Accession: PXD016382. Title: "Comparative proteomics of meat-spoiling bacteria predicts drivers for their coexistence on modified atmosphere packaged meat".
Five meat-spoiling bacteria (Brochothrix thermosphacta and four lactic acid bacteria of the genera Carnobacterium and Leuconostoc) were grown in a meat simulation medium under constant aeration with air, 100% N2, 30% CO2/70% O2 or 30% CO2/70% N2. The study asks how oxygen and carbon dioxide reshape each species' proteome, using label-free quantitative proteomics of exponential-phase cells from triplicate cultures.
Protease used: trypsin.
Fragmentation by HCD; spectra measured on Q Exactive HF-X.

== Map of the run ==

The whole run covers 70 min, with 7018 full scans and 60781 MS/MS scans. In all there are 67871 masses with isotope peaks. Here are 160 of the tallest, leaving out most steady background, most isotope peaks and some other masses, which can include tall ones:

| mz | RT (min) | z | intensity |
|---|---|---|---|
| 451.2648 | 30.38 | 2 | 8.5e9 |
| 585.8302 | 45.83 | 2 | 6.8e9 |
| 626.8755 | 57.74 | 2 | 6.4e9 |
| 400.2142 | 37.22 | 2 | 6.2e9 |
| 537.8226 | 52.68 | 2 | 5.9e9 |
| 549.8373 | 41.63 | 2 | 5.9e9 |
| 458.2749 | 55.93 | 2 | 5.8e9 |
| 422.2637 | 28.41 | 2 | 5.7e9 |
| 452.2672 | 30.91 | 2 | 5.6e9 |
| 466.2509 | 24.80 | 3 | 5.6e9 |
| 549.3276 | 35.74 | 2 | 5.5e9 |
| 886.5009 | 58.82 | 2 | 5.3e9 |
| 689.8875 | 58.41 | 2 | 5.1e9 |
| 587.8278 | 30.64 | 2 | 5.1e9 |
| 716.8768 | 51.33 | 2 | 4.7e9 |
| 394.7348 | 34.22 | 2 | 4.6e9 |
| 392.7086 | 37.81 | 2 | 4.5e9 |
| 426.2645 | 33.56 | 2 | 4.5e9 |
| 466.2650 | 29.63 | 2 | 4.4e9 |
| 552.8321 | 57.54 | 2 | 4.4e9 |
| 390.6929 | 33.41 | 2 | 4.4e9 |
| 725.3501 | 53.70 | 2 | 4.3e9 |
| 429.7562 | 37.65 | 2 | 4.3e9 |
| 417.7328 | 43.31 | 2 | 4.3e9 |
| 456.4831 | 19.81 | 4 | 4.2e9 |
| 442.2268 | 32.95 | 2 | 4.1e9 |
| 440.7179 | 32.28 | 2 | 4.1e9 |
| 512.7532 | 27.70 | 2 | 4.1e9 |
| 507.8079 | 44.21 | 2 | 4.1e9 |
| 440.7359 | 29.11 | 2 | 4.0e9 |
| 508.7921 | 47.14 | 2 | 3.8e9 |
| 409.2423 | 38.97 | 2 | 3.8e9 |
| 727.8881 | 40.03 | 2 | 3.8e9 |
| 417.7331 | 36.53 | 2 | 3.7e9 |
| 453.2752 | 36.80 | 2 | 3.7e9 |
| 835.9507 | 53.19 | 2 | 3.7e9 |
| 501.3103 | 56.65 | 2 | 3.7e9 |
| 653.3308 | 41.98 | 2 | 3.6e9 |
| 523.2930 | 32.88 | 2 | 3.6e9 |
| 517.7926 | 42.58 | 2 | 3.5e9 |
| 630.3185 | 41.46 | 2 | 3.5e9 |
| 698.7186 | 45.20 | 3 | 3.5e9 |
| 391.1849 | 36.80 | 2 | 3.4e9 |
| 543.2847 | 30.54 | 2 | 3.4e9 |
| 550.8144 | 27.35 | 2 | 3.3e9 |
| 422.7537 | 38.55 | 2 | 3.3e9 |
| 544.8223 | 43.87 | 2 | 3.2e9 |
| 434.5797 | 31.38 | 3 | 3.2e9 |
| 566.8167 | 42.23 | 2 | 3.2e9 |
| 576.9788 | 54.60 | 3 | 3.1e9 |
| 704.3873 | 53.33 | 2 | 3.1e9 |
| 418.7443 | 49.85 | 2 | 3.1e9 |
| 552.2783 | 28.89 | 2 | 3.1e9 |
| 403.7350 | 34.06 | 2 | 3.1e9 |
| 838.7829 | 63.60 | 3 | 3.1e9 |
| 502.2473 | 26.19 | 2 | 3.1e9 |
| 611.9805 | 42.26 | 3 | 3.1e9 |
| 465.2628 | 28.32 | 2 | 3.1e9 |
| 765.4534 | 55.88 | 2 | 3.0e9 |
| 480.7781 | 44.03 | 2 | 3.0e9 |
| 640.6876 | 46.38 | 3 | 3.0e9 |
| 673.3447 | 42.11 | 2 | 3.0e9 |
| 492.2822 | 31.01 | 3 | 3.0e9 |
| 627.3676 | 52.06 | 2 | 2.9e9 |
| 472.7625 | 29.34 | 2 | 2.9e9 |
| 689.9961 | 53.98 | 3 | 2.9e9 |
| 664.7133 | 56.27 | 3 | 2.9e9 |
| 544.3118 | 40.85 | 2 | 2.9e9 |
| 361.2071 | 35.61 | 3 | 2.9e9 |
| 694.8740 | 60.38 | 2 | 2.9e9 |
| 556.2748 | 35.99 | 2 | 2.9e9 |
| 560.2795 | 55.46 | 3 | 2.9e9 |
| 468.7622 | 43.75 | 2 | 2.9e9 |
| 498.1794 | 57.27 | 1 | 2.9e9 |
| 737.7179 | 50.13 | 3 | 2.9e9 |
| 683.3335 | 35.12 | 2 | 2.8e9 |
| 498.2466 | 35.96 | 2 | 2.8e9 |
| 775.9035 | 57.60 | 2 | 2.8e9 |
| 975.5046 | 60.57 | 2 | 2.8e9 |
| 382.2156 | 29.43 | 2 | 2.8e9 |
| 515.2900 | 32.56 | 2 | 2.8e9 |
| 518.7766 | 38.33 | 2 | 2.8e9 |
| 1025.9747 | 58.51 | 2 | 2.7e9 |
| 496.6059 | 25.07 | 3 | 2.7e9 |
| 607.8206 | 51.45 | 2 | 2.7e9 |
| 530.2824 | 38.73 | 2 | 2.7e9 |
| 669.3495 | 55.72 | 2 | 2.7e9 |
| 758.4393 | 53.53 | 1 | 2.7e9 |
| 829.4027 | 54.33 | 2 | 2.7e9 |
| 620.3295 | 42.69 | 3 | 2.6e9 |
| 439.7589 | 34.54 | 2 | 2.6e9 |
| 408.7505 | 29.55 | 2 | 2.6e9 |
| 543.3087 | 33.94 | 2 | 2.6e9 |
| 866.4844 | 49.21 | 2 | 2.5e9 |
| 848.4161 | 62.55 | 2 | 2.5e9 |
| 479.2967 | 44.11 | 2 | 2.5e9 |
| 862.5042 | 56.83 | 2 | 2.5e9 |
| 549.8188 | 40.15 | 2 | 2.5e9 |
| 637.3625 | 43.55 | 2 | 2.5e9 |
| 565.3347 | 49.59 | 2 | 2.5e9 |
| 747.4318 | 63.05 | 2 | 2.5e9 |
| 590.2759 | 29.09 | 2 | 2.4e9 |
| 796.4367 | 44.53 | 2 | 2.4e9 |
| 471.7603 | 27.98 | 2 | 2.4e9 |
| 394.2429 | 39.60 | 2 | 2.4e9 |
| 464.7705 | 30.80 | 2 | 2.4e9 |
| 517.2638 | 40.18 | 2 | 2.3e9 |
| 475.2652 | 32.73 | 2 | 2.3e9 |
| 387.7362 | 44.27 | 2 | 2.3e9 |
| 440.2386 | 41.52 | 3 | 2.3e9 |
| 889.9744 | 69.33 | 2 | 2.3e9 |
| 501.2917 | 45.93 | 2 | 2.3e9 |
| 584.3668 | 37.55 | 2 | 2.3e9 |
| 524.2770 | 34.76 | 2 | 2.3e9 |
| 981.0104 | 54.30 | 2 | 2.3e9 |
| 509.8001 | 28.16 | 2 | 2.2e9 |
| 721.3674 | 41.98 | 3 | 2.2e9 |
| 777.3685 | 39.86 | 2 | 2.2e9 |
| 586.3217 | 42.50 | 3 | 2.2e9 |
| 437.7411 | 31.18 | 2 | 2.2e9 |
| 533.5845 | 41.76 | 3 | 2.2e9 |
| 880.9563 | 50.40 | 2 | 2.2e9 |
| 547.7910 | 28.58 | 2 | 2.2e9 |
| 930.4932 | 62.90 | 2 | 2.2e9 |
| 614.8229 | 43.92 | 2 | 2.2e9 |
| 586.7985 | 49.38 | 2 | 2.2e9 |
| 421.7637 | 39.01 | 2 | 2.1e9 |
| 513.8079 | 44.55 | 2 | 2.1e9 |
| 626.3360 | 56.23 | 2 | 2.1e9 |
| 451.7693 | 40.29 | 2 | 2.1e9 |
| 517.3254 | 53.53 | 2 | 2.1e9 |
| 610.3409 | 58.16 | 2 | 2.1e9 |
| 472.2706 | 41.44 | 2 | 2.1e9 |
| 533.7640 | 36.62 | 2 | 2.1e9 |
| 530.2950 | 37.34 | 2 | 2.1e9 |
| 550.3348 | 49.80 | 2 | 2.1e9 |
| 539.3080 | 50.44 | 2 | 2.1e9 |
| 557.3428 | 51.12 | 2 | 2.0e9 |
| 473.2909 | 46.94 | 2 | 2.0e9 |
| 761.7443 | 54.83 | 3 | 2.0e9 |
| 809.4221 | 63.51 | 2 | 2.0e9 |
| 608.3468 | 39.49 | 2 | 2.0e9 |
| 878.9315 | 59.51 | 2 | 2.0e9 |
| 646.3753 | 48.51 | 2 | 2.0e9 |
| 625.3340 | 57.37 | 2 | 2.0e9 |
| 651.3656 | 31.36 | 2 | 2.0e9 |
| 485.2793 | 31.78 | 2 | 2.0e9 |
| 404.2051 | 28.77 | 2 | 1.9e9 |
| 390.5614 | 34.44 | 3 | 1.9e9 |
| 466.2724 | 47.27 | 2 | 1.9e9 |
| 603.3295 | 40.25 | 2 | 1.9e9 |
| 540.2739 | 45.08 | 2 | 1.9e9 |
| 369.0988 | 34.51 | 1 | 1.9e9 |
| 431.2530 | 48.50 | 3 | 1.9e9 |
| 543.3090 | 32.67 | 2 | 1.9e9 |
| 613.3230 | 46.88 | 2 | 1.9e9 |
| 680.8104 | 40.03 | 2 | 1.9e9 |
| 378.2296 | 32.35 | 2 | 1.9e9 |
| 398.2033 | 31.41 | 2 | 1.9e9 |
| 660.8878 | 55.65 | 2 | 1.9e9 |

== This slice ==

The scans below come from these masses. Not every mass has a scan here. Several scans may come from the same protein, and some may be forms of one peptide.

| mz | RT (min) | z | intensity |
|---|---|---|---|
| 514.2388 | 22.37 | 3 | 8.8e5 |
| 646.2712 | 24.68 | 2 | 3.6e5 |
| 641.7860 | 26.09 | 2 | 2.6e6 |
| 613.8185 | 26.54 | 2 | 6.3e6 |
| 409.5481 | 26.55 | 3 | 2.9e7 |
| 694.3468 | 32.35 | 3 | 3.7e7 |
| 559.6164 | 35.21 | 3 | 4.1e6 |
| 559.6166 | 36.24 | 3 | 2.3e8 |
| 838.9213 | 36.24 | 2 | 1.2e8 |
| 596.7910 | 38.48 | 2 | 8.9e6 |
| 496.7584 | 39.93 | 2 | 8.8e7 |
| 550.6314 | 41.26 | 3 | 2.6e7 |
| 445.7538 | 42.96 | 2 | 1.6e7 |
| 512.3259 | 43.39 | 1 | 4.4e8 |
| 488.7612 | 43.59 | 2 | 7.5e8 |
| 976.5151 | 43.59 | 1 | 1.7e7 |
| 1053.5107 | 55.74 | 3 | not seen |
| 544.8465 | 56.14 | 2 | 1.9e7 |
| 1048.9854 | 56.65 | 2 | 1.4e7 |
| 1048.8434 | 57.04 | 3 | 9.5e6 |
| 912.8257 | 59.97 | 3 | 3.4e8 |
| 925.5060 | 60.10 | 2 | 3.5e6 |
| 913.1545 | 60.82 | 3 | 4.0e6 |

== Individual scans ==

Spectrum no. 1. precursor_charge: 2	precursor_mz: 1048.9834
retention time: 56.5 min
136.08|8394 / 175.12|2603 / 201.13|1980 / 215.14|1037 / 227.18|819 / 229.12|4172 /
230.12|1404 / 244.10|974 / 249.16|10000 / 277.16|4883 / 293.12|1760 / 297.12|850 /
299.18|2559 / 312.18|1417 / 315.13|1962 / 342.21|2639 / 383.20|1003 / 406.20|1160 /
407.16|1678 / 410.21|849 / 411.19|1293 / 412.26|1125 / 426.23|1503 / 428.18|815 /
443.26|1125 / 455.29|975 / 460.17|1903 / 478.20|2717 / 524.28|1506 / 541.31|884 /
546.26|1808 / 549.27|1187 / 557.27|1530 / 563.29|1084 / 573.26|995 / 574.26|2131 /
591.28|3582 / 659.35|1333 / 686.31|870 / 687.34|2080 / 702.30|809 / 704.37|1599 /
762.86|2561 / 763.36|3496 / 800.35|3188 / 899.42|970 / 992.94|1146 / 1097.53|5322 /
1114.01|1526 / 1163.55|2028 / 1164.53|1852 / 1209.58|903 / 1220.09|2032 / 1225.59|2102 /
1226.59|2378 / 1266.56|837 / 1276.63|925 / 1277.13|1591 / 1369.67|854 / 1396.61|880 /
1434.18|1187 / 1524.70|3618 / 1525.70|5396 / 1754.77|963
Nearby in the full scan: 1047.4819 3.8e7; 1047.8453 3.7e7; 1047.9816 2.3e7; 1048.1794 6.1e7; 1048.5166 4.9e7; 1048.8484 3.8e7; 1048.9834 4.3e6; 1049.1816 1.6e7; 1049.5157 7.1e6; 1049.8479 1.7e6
Top hit: ITENDPSDQPTVNEMNHR
Confidence: very high
Source protein: DUF2187 domain-containing protein (KIJ07_06460, A0ABS7V4J4)
Interpreted peaks: y1 175.12; b2 215.14; y2 312.18; y3 426.23; TEND internal 460.17; y9^2+ 549.27; y4 557.27; b5 573.26; y5 686.31; y13^2+ 762.86; y13^2+ isotope 763.36; y6 800.35; y7 899.42; y9 1097.53; y10 1225.59; y10 isotope 1226.59; y13 1524.70; y13 isotope 1525.70

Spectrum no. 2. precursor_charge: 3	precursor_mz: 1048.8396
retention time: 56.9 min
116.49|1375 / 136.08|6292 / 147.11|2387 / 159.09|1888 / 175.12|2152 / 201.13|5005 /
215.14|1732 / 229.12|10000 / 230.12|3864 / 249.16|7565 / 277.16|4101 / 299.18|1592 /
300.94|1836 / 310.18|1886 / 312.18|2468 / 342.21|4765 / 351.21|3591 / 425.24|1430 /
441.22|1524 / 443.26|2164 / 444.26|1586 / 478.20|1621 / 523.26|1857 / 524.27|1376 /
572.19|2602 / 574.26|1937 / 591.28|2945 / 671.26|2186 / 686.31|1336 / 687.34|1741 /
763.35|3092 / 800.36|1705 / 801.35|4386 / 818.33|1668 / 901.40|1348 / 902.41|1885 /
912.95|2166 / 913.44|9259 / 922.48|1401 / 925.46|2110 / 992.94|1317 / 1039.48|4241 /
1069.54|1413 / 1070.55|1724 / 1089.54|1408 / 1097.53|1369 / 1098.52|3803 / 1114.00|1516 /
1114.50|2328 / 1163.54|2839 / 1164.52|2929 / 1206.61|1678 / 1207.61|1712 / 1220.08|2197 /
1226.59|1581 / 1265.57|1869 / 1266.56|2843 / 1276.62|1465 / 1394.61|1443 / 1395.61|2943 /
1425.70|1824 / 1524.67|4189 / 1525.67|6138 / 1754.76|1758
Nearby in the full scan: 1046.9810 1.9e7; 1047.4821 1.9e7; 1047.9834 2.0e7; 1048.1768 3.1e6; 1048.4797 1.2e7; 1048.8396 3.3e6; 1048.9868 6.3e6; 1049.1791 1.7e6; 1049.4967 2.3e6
Top hit: IYENALLVEITENDPSDQPTVN(deam)EMNHR as its M+2 isotope
Confidence: moderate
Source protein: DUF2187 domain-containing protein (KIJ07_06460, A0ABS7V4J4), if the peptide is right
Interpreted peaks: Imm-Y 136.08; y1 175.12; a2 249.16; b2 277.16; NAL internal 299.18; y2 312.18; LVE internal 342.21; YENA internal 478.20; b5-17 574.26; b5 591.28; y5 686.31; b6-17 687.34; y13^2+ 763.35; y6 801.35; y17^2+ 992.94; y9 1098.52; y19^2+ 1114.00; y19^2+ isotope 1114.50; y20^2+ 1163.54; y21^2+ 1220.08; y10 1226.59; y22^2+ 1276.62; y13 1525.67; y15 1754.76

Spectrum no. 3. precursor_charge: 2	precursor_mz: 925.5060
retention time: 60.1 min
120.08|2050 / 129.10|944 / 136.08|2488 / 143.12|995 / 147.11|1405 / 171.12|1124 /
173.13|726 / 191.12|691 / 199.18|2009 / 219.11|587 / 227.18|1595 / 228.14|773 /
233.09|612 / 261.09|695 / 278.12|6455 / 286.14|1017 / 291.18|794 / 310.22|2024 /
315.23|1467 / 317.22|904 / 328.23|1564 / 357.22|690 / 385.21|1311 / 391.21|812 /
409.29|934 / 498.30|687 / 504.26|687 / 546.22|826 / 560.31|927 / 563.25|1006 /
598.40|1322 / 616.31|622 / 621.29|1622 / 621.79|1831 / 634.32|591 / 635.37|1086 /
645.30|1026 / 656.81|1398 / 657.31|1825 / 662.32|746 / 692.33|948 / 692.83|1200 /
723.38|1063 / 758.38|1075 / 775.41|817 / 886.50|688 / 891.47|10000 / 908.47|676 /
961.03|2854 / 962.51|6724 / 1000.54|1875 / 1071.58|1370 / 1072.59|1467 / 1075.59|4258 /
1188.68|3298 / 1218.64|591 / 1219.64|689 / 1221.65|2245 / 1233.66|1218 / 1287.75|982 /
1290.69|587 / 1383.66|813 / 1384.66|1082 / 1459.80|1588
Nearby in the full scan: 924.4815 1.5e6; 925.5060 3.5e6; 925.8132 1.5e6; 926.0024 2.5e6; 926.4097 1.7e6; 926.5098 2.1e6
Top hit: YNIGDVLLAPAYGNLEK
Confidence: very high
Source protein: DUF2187 domain-containing protein (KIJ07_06460, A0ABS7V4J4)
Interpreted peaks: y1-18 129.10; Imm-Y 136.08; IG-28 internal 143.12; y1 147.11; IG internal 171.12; LL-28 internal 199.18; LL internal 227.18; NI internal 228.14; b2-17 261.09; b2 278.12; IGD internal 286.14; IGDV internal 385.21; b3 391.21; b5-17 546.22; y5 560.31; b5 563.25; PAYGNL internal 616.31; y12-18^2+ 635.37; b6-17 645.30; b6 662.32; y6 723.38; b7-17 758.38; b7 775.41; y8 891.47; y9 962.51; y10 1075.59; y11 1188.68; y12 1287.75; b12 1290.69; y14 1459.80

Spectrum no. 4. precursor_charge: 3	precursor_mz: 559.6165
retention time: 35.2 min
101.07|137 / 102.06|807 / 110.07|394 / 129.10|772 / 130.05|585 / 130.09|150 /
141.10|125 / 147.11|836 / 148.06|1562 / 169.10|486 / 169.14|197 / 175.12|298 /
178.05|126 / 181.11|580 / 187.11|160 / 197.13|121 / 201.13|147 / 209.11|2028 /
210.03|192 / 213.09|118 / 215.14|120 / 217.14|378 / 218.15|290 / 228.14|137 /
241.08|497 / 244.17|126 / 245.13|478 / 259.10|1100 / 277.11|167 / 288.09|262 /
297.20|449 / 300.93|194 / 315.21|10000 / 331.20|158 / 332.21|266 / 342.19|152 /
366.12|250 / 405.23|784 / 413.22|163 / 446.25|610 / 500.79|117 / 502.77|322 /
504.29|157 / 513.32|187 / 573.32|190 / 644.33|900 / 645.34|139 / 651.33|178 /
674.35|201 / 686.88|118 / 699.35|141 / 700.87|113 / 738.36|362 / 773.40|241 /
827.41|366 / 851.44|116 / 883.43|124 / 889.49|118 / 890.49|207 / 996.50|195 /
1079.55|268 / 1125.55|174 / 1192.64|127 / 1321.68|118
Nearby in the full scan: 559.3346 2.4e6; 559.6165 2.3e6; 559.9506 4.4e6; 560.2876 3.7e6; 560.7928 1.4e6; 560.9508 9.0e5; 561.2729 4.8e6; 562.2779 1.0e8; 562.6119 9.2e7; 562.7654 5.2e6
Top hit: HAPVPAAEKVDGDIEE
Confidence: very high
Source protein: DUF2187 domain-containing protein (KIJ07_06460, A0ABS7V4J4)
Interpreted peaks: Imm-E 102.06; Imm-H 110.07; y1-18 130.05; y1 148.06; a2 181.11; b2 209.11; y2-18 259.10; y2 277.11; DGD internal 288.09; b4 405.23; b10^2+ 500.79; b6 573.32; b13^2+ 644.33; b14^2+ 700.87; b8 773.40

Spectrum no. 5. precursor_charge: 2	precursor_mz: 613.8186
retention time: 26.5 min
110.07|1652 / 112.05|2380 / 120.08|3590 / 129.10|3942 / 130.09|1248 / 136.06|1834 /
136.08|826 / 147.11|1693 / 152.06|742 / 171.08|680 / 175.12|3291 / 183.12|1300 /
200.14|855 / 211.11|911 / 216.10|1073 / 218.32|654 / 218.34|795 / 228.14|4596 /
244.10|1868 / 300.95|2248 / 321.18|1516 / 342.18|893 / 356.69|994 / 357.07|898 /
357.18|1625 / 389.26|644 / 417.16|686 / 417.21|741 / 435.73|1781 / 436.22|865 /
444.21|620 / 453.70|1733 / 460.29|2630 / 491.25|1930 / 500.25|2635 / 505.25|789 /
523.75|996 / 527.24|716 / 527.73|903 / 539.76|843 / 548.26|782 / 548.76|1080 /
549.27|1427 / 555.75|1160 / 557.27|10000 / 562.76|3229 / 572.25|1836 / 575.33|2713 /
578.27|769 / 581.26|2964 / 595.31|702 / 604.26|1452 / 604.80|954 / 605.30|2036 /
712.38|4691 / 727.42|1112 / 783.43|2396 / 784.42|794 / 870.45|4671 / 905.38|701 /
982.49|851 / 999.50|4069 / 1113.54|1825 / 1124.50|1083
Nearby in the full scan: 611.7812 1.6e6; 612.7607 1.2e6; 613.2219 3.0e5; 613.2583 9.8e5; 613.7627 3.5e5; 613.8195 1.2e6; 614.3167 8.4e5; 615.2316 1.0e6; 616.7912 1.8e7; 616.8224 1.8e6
Top hit: INESAHDATLR
Confidence: very high
Source protein: NUDIX hydrolase (KII88_05195, A0AB35G024)
Interpreted peaks: Imm-H 110.07; y1 175.12; a2 200.14; b2-17 211.11; NE-28 internal 216.10; b2 228.14; NE internal 244.10; y6^2+ 356.69; b3 357.18; y3 389.26; y8^2+ 435.73; b4 444.21; y4 460.29; y9-18^2+ 491.25; y9^2+ 500.25; y10-18^2+ 548.26; y10-17^2+ 548.76; y10^2+ 557.27; y5 575.33; precursor-17^2+ 605.30; y6 712.38; y7 783.43; y8 870.45; y9-17 982.49; y9 999.50; y10 1113.54

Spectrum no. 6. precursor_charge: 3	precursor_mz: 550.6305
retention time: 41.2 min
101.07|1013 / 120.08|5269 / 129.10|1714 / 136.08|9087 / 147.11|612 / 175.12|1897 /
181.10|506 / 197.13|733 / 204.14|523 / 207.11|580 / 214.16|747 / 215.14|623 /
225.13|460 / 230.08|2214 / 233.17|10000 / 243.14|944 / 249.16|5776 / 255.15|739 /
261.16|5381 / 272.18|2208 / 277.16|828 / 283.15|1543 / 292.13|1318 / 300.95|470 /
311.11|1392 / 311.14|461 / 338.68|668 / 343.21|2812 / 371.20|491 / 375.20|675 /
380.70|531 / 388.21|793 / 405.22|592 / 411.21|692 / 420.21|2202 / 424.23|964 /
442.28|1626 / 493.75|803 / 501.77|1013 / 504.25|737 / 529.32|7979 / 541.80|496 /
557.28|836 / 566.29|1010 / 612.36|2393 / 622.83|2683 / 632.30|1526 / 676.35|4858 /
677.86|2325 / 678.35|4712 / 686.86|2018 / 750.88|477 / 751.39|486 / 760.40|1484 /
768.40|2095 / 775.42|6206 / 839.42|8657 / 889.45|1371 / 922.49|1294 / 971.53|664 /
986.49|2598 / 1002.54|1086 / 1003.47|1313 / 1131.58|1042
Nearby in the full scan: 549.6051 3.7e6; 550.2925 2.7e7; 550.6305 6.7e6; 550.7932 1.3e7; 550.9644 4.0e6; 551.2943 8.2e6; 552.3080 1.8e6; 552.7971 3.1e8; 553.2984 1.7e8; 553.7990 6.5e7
Top hit: none found

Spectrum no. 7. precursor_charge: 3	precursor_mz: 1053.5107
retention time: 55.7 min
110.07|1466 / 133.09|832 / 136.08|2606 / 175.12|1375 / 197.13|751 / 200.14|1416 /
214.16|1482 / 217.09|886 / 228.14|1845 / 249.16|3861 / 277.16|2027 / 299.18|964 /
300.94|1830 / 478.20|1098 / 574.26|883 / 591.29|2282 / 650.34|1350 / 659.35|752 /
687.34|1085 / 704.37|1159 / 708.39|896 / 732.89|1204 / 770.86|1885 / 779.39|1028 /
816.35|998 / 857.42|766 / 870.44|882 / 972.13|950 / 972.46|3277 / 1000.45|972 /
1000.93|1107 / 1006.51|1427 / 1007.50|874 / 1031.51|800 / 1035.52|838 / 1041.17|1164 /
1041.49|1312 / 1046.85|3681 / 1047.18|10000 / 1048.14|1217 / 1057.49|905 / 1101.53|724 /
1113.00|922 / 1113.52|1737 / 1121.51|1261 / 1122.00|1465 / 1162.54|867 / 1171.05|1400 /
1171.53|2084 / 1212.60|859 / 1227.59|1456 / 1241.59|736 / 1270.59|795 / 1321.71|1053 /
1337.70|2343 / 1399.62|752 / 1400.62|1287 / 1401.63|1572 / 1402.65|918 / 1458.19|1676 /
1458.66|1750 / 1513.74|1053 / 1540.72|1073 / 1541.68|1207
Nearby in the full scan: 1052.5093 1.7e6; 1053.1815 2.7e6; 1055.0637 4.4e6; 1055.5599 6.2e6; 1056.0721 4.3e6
Top hit: IYENALLVEITENDPSDQPTVNEM(ox)NHR as its M+1 isotope
Confidence: moderate
Other candidates: IYENALLVEITEN(deam)DPSDQPTVNEM(ox)NHR [very low]
Source protein: DUF2187 domain-containing protein (KIJ07_06460, A0ABS7V4J4)
Interpreted peaks (first sequence): Imm-H 110.07; Imm-Y 136.08; y1 175.12; a2 249.16; b2 277.16; NAL internal 299.18; YENA internal 478.20; b5-17 574.26; b5 591.29; b6-17 687.34; b6 704.37; y13^2+ 770.86; y6 816.35; y17^2+ 1000.45; precursor-18^3+ 1047.18; y19-17^2+ 1113.00; y9 1113.52; y19^2+ 1121.51; y20-17^2+ 1162.54; y20^2+ 1171.05; y21^2+ 1227.59; y10 1241.59; y26-18^2+ 1513.74; y13 1540.72

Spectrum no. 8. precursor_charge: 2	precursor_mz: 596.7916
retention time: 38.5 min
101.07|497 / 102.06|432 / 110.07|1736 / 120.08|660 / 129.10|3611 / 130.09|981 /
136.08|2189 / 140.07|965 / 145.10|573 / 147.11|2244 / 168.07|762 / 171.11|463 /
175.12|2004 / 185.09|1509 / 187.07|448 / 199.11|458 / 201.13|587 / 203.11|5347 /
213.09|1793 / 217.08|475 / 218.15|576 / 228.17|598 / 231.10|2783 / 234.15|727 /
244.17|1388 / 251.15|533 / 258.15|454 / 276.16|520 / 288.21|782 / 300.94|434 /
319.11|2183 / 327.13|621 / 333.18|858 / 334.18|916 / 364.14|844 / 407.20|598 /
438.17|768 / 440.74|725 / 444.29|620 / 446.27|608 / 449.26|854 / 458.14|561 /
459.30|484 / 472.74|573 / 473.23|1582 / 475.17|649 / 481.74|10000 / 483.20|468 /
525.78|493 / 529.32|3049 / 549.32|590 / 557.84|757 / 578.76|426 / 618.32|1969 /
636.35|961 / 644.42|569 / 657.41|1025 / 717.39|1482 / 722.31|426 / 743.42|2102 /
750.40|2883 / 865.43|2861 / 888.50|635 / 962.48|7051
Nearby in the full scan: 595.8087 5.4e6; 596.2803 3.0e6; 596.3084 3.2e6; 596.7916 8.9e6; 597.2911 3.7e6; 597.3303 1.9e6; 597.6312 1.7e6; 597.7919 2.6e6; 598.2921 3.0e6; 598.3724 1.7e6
Top hit: TEPDNSNFLR
Confidence: very high
Source protein: NUDIX hydrolase (KII88_05195, A0AB35G024)
Interpreted peaks: Imm-E 102.06; Imm-F 120.08; y1 175.12; a2 203.11; b2-18 213.09; b2 231.10; y2 288.21; PDN internal 327.13; y8-18^2+ 472.74; y8-17^2+ 473.23; y8^2+ 481.74; y4 549.32; y5 636.35; y6 750.40; y7 865.43; y8 962.48

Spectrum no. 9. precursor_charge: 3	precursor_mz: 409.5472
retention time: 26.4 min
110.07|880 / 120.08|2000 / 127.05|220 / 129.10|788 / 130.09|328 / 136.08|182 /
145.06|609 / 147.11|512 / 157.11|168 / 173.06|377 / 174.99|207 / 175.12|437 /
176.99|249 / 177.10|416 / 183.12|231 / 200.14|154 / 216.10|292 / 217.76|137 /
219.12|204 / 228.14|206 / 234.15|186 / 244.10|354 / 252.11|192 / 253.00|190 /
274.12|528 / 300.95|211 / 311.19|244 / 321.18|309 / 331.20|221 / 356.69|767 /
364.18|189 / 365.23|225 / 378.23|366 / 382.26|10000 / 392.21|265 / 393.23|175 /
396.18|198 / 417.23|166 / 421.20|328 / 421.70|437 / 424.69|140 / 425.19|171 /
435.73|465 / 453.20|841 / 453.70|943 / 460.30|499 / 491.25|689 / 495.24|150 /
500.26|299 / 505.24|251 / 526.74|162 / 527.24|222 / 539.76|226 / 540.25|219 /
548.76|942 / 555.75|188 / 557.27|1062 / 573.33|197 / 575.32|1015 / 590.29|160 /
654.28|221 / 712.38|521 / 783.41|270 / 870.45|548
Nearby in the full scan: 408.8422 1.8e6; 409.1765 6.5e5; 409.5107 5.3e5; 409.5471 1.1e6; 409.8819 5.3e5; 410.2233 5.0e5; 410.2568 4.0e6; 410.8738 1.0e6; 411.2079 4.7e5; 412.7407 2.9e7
Same neutral mass as scan 5, at another charge and at about the same time. The peaks in common include that scan's y5, y6, y6^2+, y7, y8, y8^2+, y9^2+ and y10^2+.
Top hit: INESAHDATLR
Confidence: very high
Source protein: NUDIX hydrolase (KII88_05195, A0AB35G024)
Interpreted peaks: Imm-H 110.07; y1-18 157.11; y1 175.12; a2 200.14; b2 228.14; y6^2+ 356.69; y7^2+ 392.21; y8^2+ 435.73; y4 460.30; y9-18^2+ 491.25; y9^2+ 500.26; y10-17^2+ 548.76; y10^2+ 557.27; y5 575.32; y6 712.38; y7 783.41; y8 870.45

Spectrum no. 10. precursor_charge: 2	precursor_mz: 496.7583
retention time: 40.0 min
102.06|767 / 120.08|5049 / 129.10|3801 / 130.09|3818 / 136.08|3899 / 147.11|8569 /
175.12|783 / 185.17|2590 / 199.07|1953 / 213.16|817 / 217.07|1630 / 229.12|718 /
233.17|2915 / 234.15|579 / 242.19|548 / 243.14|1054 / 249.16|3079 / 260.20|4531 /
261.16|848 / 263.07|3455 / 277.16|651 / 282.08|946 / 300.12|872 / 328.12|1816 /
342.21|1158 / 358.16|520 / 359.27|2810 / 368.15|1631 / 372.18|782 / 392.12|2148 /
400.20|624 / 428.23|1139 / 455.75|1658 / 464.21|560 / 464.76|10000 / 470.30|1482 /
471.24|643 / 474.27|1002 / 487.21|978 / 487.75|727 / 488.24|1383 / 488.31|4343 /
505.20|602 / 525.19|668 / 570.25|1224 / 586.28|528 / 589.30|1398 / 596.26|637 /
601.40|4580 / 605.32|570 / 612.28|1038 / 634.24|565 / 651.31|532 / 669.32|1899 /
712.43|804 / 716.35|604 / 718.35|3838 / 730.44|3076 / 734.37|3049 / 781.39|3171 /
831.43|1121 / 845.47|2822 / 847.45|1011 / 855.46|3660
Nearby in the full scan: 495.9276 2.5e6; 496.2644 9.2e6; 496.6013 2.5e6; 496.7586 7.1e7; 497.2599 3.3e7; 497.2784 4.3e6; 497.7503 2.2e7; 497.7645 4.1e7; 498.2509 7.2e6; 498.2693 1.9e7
Top hit: M(ox)DEIEVIK
Confidence: very high
Source protein: DUF2187 domain-containing protein (KIJ07_06460, A0ABS7V4J4)
Interpreted peaks: Imm-E 102.06; y1-18 129.10; y1-17 130.09; y1 147.11; b2-64 199.07; y2-18 242.19; y2 260.20; b2 263.07; b3-64 328.12; IEV internal 342.21; DEI internal 358.16; y3 359.27; EIE internal 372.18; b3 392.12; precursor-64^2+ 464.76; y4-18 470.30; DEIE internal 487.21; precursor-18^2+ 487.75; precursor-17^2+ 488.24; y4 488.31; b4 505.20; b5-64 570.25; y5 601.40; b5 634.24; b6-64 669.32; y6-18 712.43; y6 730.44; y7 845.47

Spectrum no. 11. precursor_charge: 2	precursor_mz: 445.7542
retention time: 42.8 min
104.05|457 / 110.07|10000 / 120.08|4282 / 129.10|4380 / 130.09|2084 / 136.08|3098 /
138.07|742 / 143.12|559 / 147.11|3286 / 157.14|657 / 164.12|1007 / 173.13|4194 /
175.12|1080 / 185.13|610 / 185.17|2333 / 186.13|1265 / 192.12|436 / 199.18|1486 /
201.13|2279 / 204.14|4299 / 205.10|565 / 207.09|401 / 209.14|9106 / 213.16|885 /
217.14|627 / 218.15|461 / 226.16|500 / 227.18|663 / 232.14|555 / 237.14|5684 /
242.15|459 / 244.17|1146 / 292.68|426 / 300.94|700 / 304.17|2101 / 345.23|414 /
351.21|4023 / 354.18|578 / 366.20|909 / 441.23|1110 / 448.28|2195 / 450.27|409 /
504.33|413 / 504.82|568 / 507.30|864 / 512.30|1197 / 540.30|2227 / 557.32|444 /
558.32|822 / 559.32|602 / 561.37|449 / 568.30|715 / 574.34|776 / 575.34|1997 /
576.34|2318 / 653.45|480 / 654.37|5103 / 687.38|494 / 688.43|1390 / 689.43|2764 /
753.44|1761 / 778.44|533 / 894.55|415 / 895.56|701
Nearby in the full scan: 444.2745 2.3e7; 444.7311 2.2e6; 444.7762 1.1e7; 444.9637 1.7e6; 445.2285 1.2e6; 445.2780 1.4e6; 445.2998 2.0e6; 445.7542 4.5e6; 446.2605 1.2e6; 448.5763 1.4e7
Top hit: HVFGVFGK
Confidence: very high
Source protein: NUDIX hydrolase (KII88_05195, A0AB35G024)
Interpreted peaks: Imm-H 110.07; Imm-F 120.08; y1-18 129.10; y1-17 130.09; y1 147.11; y2-18 186.13; y2 204.14; FG internal 205.10; a2 209.14; b2 237.14; VFG internal 304.17; y3 351.21; b3-18 366.20; b4 441.23; y4 450.27; y5 507.30; a5 512.30; b5 540.30; y6 654.37; y7 753.44

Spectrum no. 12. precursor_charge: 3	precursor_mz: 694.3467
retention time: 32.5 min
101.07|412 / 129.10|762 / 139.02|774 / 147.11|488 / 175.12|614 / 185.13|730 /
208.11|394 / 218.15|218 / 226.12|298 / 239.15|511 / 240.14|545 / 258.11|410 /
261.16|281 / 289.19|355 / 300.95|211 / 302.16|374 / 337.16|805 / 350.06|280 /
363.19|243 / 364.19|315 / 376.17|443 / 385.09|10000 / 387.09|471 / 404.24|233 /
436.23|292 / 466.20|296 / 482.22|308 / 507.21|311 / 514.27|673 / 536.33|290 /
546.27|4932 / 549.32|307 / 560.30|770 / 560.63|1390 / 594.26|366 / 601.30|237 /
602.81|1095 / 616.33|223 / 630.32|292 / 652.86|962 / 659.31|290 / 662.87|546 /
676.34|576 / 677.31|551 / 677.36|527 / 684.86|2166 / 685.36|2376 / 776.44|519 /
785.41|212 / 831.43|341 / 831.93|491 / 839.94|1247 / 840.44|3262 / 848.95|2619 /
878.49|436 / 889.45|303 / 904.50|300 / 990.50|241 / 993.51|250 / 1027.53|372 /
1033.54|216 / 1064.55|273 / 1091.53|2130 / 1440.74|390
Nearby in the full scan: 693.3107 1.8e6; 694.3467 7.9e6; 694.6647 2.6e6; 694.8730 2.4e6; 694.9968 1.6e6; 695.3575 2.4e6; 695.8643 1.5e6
Top hit: unidentified

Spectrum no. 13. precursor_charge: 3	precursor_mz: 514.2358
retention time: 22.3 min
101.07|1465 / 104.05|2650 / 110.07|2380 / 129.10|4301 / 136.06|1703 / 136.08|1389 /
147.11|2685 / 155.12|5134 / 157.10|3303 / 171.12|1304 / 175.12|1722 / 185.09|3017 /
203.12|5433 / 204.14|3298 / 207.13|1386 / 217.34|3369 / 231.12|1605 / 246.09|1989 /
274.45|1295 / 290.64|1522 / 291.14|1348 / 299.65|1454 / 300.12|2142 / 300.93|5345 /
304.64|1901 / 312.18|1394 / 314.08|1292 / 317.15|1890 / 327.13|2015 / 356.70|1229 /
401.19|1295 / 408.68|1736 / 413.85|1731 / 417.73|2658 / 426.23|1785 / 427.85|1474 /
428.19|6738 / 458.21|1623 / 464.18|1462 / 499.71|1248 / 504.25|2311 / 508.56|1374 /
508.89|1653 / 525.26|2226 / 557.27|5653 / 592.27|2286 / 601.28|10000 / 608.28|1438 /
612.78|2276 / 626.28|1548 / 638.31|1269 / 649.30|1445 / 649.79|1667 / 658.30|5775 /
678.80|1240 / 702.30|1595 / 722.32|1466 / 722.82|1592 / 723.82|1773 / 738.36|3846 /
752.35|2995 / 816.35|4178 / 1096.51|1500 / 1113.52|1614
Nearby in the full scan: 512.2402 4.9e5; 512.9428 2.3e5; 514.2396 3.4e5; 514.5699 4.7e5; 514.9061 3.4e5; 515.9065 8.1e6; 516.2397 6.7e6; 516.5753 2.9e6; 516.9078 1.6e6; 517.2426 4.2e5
Relative to scan 1, this peptide measures about 556.27 Da lighter. Recurring here: that scan's y1, y2 and y3.
Top hit: PSDQPTVNEM(ox)NHR
Confidence: very high
Source protein: DUF2187 domain-containing protein (KIJ07_06460, A0ABS7V4J4)
Interpreted peaks: Imm-Q 101.07; Imm-M 104.05; Imm-H 110.07; a2 157.10; y1 175.12; b2 185.09; b3 300.12; y2 312.18; y6^2+ 408.68; y3 426.23; b4 428.19; y7^2+ 458.21; precursor-17^3+ 508.56; precursor-17^3+ isotope 508.89; y9-64^2+ 525.26; y9^2+ 557.27; b6-18 608.28; y10-17^2+ 612.78; b6 626.28; y5-64 638.31; y11^2+ 678.80; y5 702.30; y12^2+ 722.32; y12^2+ isotope 722.82; y6-64 752.35; y6 816.35; y9-17 1096.51; y9 1113.52

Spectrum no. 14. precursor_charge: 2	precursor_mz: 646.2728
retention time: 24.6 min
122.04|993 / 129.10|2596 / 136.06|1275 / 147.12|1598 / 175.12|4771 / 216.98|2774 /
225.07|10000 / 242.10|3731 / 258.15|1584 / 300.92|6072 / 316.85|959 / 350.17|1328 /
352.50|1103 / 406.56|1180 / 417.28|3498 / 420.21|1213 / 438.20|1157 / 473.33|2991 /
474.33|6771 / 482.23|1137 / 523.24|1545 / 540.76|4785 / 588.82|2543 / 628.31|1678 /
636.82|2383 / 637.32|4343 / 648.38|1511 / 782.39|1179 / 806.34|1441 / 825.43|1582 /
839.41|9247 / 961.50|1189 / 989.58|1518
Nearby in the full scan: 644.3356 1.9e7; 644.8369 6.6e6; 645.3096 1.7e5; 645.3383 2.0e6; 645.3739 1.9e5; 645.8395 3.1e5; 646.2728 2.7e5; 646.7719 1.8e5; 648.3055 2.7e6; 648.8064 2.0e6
Top hit: none found

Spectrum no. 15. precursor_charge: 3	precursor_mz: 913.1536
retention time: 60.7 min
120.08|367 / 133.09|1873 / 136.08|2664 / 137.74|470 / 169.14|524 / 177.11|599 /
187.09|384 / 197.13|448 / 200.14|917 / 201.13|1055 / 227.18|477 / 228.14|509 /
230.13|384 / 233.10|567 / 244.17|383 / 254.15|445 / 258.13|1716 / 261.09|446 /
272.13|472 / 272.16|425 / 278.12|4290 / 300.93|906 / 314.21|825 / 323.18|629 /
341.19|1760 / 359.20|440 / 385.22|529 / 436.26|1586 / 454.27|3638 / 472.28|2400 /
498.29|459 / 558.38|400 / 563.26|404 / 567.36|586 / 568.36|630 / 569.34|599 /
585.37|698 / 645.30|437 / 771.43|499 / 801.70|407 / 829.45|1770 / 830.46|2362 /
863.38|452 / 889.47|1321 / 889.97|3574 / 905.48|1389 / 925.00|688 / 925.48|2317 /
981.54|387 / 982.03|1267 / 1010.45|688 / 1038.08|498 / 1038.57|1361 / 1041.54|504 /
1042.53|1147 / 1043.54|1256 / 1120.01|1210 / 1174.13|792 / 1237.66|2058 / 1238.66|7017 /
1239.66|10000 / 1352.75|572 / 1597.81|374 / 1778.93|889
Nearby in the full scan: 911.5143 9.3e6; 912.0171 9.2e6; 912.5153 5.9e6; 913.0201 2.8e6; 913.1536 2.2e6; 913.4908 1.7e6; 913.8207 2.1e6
Against scan 3, the neutral mass is about 887.44 Da heavier. Recurring here: scan 3's b2 and b5. Moved by the same mass: that scan's y8 to 1778.93 (y16 here).
Top hit: YNIGDVLLAPAYGN(deam)LEKPFTGQVEK
Confidence: moderate
Source protein: DUF2187 domain-containing protein (KIJ07_06460, A0ABS7V4J4), if the peptide is right
Interpreted peaks: Imm-F 120.08; Imm-Y 136.08; b2-17 261.09; GDV internal 272.13; b2 278.12; IGDV internal 385.22; b5 563.26; b6-17 645.30; y16^2+ 889.97; y8 905.48; y17^2+ 925.48; y18^2+ 982.03; y19^2+ 1038.57; y22^2+ 1174.13; y16 1778.93

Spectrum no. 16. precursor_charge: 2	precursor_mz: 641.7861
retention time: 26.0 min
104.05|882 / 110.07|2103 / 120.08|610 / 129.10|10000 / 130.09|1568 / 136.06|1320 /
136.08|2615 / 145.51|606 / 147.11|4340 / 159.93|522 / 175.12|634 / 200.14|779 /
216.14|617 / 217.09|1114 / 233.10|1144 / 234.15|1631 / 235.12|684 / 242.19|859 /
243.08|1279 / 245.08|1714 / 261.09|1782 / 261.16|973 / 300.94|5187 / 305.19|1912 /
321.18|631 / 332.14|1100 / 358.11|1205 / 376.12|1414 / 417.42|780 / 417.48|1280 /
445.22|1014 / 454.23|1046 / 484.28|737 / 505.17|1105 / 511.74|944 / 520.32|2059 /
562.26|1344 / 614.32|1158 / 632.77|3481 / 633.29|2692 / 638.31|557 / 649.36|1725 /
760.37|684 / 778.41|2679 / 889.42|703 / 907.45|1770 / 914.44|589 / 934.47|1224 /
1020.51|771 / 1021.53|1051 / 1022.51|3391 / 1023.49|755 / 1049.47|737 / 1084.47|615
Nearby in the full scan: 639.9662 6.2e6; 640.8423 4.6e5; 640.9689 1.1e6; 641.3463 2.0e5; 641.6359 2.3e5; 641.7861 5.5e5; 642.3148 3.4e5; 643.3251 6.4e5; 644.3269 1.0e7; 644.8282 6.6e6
Top hit: (fo)-MTDEEESKASK
Confidence: high
Source protein: DUF2187 domain-containing protein (KIJ07_06460, A0ABS7V4J4)
Interpreted peaks: Imm-M 104.05; y1-18 129.10; y1-17 130.09; y1 147.11; KA internal 200.14; y2-18 216.14; TD internal 217.09; a2 233.10; y2 234.15; b2-18 243.08; DE internal 245.08; b2 261.09; y3 305.19; b3-18 358.11; b3 376.12; y8-18^2+ 445.22; y8^2+ 454.23; b4 505.17; y9^2+ 511.74; y5 520.32; y10^2+ 562.26; y6 649.36; y7 778.41; y8 907.45

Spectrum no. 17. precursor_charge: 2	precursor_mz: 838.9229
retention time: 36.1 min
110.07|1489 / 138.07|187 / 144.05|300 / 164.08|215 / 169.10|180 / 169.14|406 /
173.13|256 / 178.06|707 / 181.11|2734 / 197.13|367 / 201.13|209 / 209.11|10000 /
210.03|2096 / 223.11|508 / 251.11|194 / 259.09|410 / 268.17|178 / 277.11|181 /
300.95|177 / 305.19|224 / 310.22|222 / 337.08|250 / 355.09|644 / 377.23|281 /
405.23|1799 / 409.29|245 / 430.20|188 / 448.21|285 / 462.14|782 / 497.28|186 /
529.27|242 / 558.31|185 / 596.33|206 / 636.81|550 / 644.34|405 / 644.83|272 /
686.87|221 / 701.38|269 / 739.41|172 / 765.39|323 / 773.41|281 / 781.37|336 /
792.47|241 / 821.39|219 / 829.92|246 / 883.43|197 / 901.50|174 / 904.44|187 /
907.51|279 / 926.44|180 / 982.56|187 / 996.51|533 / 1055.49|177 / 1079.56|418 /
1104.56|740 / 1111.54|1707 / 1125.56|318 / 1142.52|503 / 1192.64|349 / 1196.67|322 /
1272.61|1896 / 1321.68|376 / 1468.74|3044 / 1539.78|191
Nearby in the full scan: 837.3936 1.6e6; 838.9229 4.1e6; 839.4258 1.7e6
Same neutral mass as scan 4, at another charge. Shared peaks include scan 4's b2, b4, b8 and y2.
Top hit: HAPVPAAEKVDGDIEE
Confidence: very high
Source protein: DUF2187 domain-containing protein (KIJ07_06460, A0ABS7V4J4)
Interpreted peaks: Imm-H 110.07; AP internal 169.10; PV-28 internal 169.14; a2 181.11; PV internal 197.13; b2 209.11; y2-18 259.09; APV internal 268.17; y2 277.11; a4 377.23; b4 405.23; PAAEK internal 497.28; b11^2+ 558.31; y12^2+ 636.81; b15^2+ 765.39; b8 773.41; precursor-18^2+ 829.92; b9 901.50; y8 904.44; b10-18 982.56; y12 1272.61; y14 1468.74; y15 1539.78

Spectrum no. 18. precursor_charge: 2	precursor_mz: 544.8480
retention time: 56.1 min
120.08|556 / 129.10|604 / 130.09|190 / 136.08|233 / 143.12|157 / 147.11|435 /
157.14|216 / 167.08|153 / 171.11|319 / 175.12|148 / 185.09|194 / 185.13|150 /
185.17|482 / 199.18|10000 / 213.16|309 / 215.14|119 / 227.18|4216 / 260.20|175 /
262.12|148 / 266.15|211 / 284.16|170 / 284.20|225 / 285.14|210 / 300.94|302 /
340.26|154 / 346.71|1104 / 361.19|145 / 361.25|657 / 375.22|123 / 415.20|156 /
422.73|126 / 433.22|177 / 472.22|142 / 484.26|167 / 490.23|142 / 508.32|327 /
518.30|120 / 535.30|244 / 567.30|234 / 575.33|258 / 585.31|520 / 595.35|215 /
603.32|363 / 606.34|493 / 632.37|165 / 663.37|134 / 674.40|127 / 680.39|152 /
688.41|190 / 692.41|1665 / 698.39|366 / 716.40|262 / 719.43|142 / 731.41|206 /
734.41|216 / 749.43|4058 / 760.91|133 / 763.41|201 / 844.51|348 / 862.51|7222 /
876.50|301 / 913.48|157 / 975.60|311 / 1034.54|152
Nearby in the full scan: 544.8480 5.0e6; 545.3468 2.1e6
Top hit: LILGPSFTLK
Confidence: very high
Source protein: NUDIX hydrolase (KII88_05195, A0AB35G024)
Interpreted peaks: Imm-F 120.08; y1-18 129.10; y1-17 130.09; LG-28 internal 143.12; y1 147.11; PS-18 internal 167.08; LG internal 171.11; PS internal 185.09; a2 199.18; TL internal 215.14; b2 227.18; y2 260.20; ILG internal 284.20; b3 340.26; y6^2+ 346.71; y3 361.25; y7^2+ 375.22; PSFT internal 433.22; y4 508.32; y5 595.35; y6-18 674.40; y6 692.41; y7-18 731.41; y7 749.43; y8-18 844.51; y8 862.51; y9 975.60

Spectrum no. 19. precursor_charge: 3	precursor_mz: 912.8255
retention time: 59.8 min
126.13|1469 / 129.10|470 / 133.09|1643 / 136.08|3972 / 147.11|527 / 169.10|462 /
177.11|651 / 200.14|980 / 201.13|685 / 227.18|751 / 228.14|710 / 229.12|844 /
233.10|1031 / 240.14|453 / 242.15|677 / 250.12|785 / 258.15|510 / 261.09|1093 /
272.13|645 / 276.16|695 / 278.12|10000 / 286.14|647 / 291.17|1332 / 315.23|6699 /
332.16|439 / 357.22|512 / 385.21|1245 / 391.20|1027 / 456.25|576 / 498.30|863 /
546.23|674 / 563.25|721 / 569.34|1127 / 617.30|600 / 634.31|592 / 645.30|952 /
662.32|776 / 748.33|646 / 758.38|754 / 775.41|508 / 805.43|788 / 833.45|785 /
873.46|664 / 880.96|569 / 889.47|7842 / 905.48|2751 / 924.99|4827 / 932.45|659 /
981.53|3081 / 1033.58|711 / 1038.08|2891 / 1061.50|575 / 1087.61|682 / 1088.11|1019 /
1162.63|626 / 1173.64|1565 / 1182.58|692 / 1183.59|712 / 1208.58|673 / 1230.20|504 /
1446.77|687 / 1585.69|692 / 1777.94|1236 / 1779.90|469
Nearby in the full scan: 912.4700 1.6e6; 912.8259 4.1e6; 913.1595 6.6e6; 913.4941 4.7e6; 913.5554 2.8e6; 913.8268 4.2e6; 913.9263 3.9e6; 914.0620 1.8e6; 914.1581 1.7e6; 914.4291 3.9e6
Compared with scan 3, this peptide measures about 886.46 Da heavier. The peaks in common include scan 3's b2, b3, b5, b6, b7 and y1. Moved by the same mass: that scan's y5 to 1446.77 (y13 here), y8 to 1777.94 (y16 here).
Top hit: YNIGDVLLAPAYGNLEKPFTGQVEK
Confidence: very high
Source protein: DUF2187 domain-containing protein (KIJ07_06460, A0ABS7V4J4)
Interpreted peaks: y1-18 129.10; Imm-Y 136.08; y1 147.11; AP internal 169.10; NI-28 internal 200.14; VE-28 internal 201.13; LL internal 227.18; NI internal 228.14; VE internal 229.12; APA internal 240.14; a2 250.12; y2-18 258.15; b2-17 261.09; GDV internal 272.13; y2 276.16; b2 278.12; IGD internal 286.14; PAY internal 332.16; IGDV internal 385.21; b3 391.20; b5-17 546.23; b5 563.25; b6-17 645.30; b6 662.32; b7-17 758.38; b7 775.41; y14^2+ 805.43; y16-17^2+ 880.96; y16^2+ 889.47; y8 905.48; y17^2+ 924.99; y18^2+ 981.53; y9 1033.58; y19^2+ 1038.08; y20^2+ 1087.61; y20^2+ isotope 1088.11; y10 1162.63; y22^2+ 1173.64; y13 1446.77; y16 1777.94

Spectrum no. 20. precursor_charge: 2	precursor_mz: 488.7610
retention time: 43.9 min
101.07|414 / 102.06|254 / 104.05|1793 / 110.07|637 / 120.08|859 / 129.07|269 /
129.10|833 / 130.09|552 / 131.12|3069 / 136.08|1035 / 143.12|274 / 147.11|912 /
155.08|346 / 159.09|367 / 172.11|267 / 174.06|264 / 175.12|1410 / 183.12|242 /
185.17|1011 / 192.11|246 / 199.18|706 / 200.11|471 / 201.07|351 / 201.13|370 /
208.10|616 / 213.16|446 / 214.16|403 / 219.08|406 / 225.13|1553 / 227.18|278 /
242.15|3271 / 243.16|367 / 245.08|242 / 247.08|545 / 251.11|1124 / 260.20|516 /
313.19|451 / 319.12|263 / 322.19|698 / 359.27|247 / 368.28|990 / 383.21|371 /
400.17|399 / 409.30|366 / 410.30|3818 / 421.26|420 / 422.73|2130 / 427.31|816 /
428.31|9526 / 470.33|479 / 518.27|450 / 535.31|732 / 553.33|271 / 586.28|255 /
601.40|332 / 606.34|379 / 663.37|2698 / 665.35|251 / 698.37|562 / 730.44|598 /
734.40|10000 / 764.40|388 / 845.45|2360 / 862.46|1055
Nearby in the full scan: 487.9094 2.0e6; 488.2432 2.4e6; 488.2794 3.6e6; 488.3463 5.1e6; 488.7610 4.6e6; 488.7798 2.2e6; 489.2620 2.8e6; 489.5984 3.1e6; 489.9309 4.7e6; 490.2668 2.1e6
Compared with scan 10, the neutral mass is about 15.99 Da lighter. Recurring here: scan 10's y1, y2, y3, y5 and y6. Shifted by that mass: scan 10's b2 to 247.08.
Top hit: MDEIEVIK
Confidence: high
Source protein: DUF2187 domain-containing protein (KIJ07_06460, A0ABS7V4J4)
Interpreted peaks: Imm-E 102.06; Imm-M 104.05; y1-18 129.10; y1-17 130.09; y1 147.11; a2 219.08; b2 247.08; y2 260.20; y3 359.27; y5 601.40; y6 730.44

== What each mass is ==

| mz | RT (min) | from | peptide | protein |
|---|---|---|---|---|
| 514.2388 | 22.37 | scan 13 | PSDQPTVNEM(ox)NHR | DUF2187 domain-containing protein (A0ABS7V4J4) |
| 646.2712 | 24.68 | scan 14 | unknown | - |
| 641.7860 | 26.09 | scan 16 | (fo)-MTDEEESKASK | DUF2187 domain-containing protein (A0ABS7V4J4) |
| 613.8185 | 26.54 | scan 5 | INESAHDATLR | NUDIX hydrolase (A0AB35G024) |
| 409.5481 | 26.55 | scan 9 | INESAHDATLR | NUDIX hydrolase (A0AB35G024) |
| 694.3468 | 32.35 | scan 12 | unknown | - |
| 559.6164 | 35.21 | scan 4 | HAPVPAAEKVDGDIEE | DUF2187 domain-containing protein (A0ABS7V4J4) |
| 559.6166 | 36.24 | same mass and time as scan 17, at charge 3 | HAPVPAAEKVDGDIEE | DUF2187 domain-containing protein (A0ABS7V4J4) |
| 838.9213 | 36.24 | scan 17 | HAPVPAAEKVDGDIEE | DUF2187 domain-containing protein (A0ABS7V4J4) |
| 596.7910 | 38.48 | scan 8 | TEPDNSNFLR | NUDIX hydrolase (A0AB35G024) |
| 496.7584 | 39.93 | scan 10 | M(ox)DEIEVIK | DUF2187 domain-containing protein (A0ABS7V4J4) |
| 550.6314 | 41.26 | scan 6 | unknown | - |
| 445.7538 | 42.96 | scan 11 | HVFGVFGK | NUDIX hydrolase (A0AB35G024) |
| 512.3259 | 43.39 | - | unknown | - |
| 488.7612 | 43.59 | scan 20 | MDEIEVIK | DUF2187 domain-containing protein (A0ABS7V4J4) |
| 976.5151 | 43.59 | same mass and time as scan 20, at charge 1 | MDEIEVIK | DUF2187 domain-containing protein (A0ABS7V4J4) |
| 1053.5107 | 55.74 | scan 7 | IYENALLVEITENDPSDQPTVNEM(ox)NHR as its M+1 isotope (uncertain) | DUF2187 domain-containing protein (A0ABS7V4J4) |
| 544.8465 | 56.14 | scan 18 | LILGPSFTLK | NUDIX hydrolase (A0AB35G024) |
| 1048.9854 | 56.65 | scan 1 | ITENDPSDQPTVNEMNHR | DUF2187 domain-containing protein (A0ABS7V4J4) |
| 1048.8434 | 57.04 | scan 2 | IYENALLVEITENDPSDQPTVN(deam)EMNHR as its M+2 isotope (uncertain) | DUF2187 domain-containing protein (A0ABS7V4J4), if the peptide is right |
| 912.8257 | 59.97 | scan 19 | YNIGDVLLAPAYGNLEKPFTGQVEK | DUF2187 domain-containing protein (A0ABS7V4J4) |
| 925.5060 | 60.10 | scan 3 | YNIGDVLLAPAYGNLEK | DUF2187 domain-containing protein (A0ABS7V4J4) |
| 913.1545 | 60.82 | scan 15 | YNIGDVLLAPAYGN(deam)LEKPFTGQVEK (uncertain) | DUF2187 domain-containing protein (A0ABS7V4J4), if the peptide is right |

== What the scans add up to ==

- Scans 1, 3, 4, 7, 10, 13, 16, 17, 19 and 20: 8 peptides of DUF2187 domain-containing protein (KIJ07_06460, A0ABS7V4J4). These scans cover residues 1-63 and 68-91 of its 91 residues. Scans 2 and 15 may belong here too.
- Scans 5, 8, 9, 11 and 18: 4 peptides of NUDIX hydrolase (KII88_05195, A0AB35G024). These scans cover residues 52-62, 187-196 and 200-217 of its 246 residues.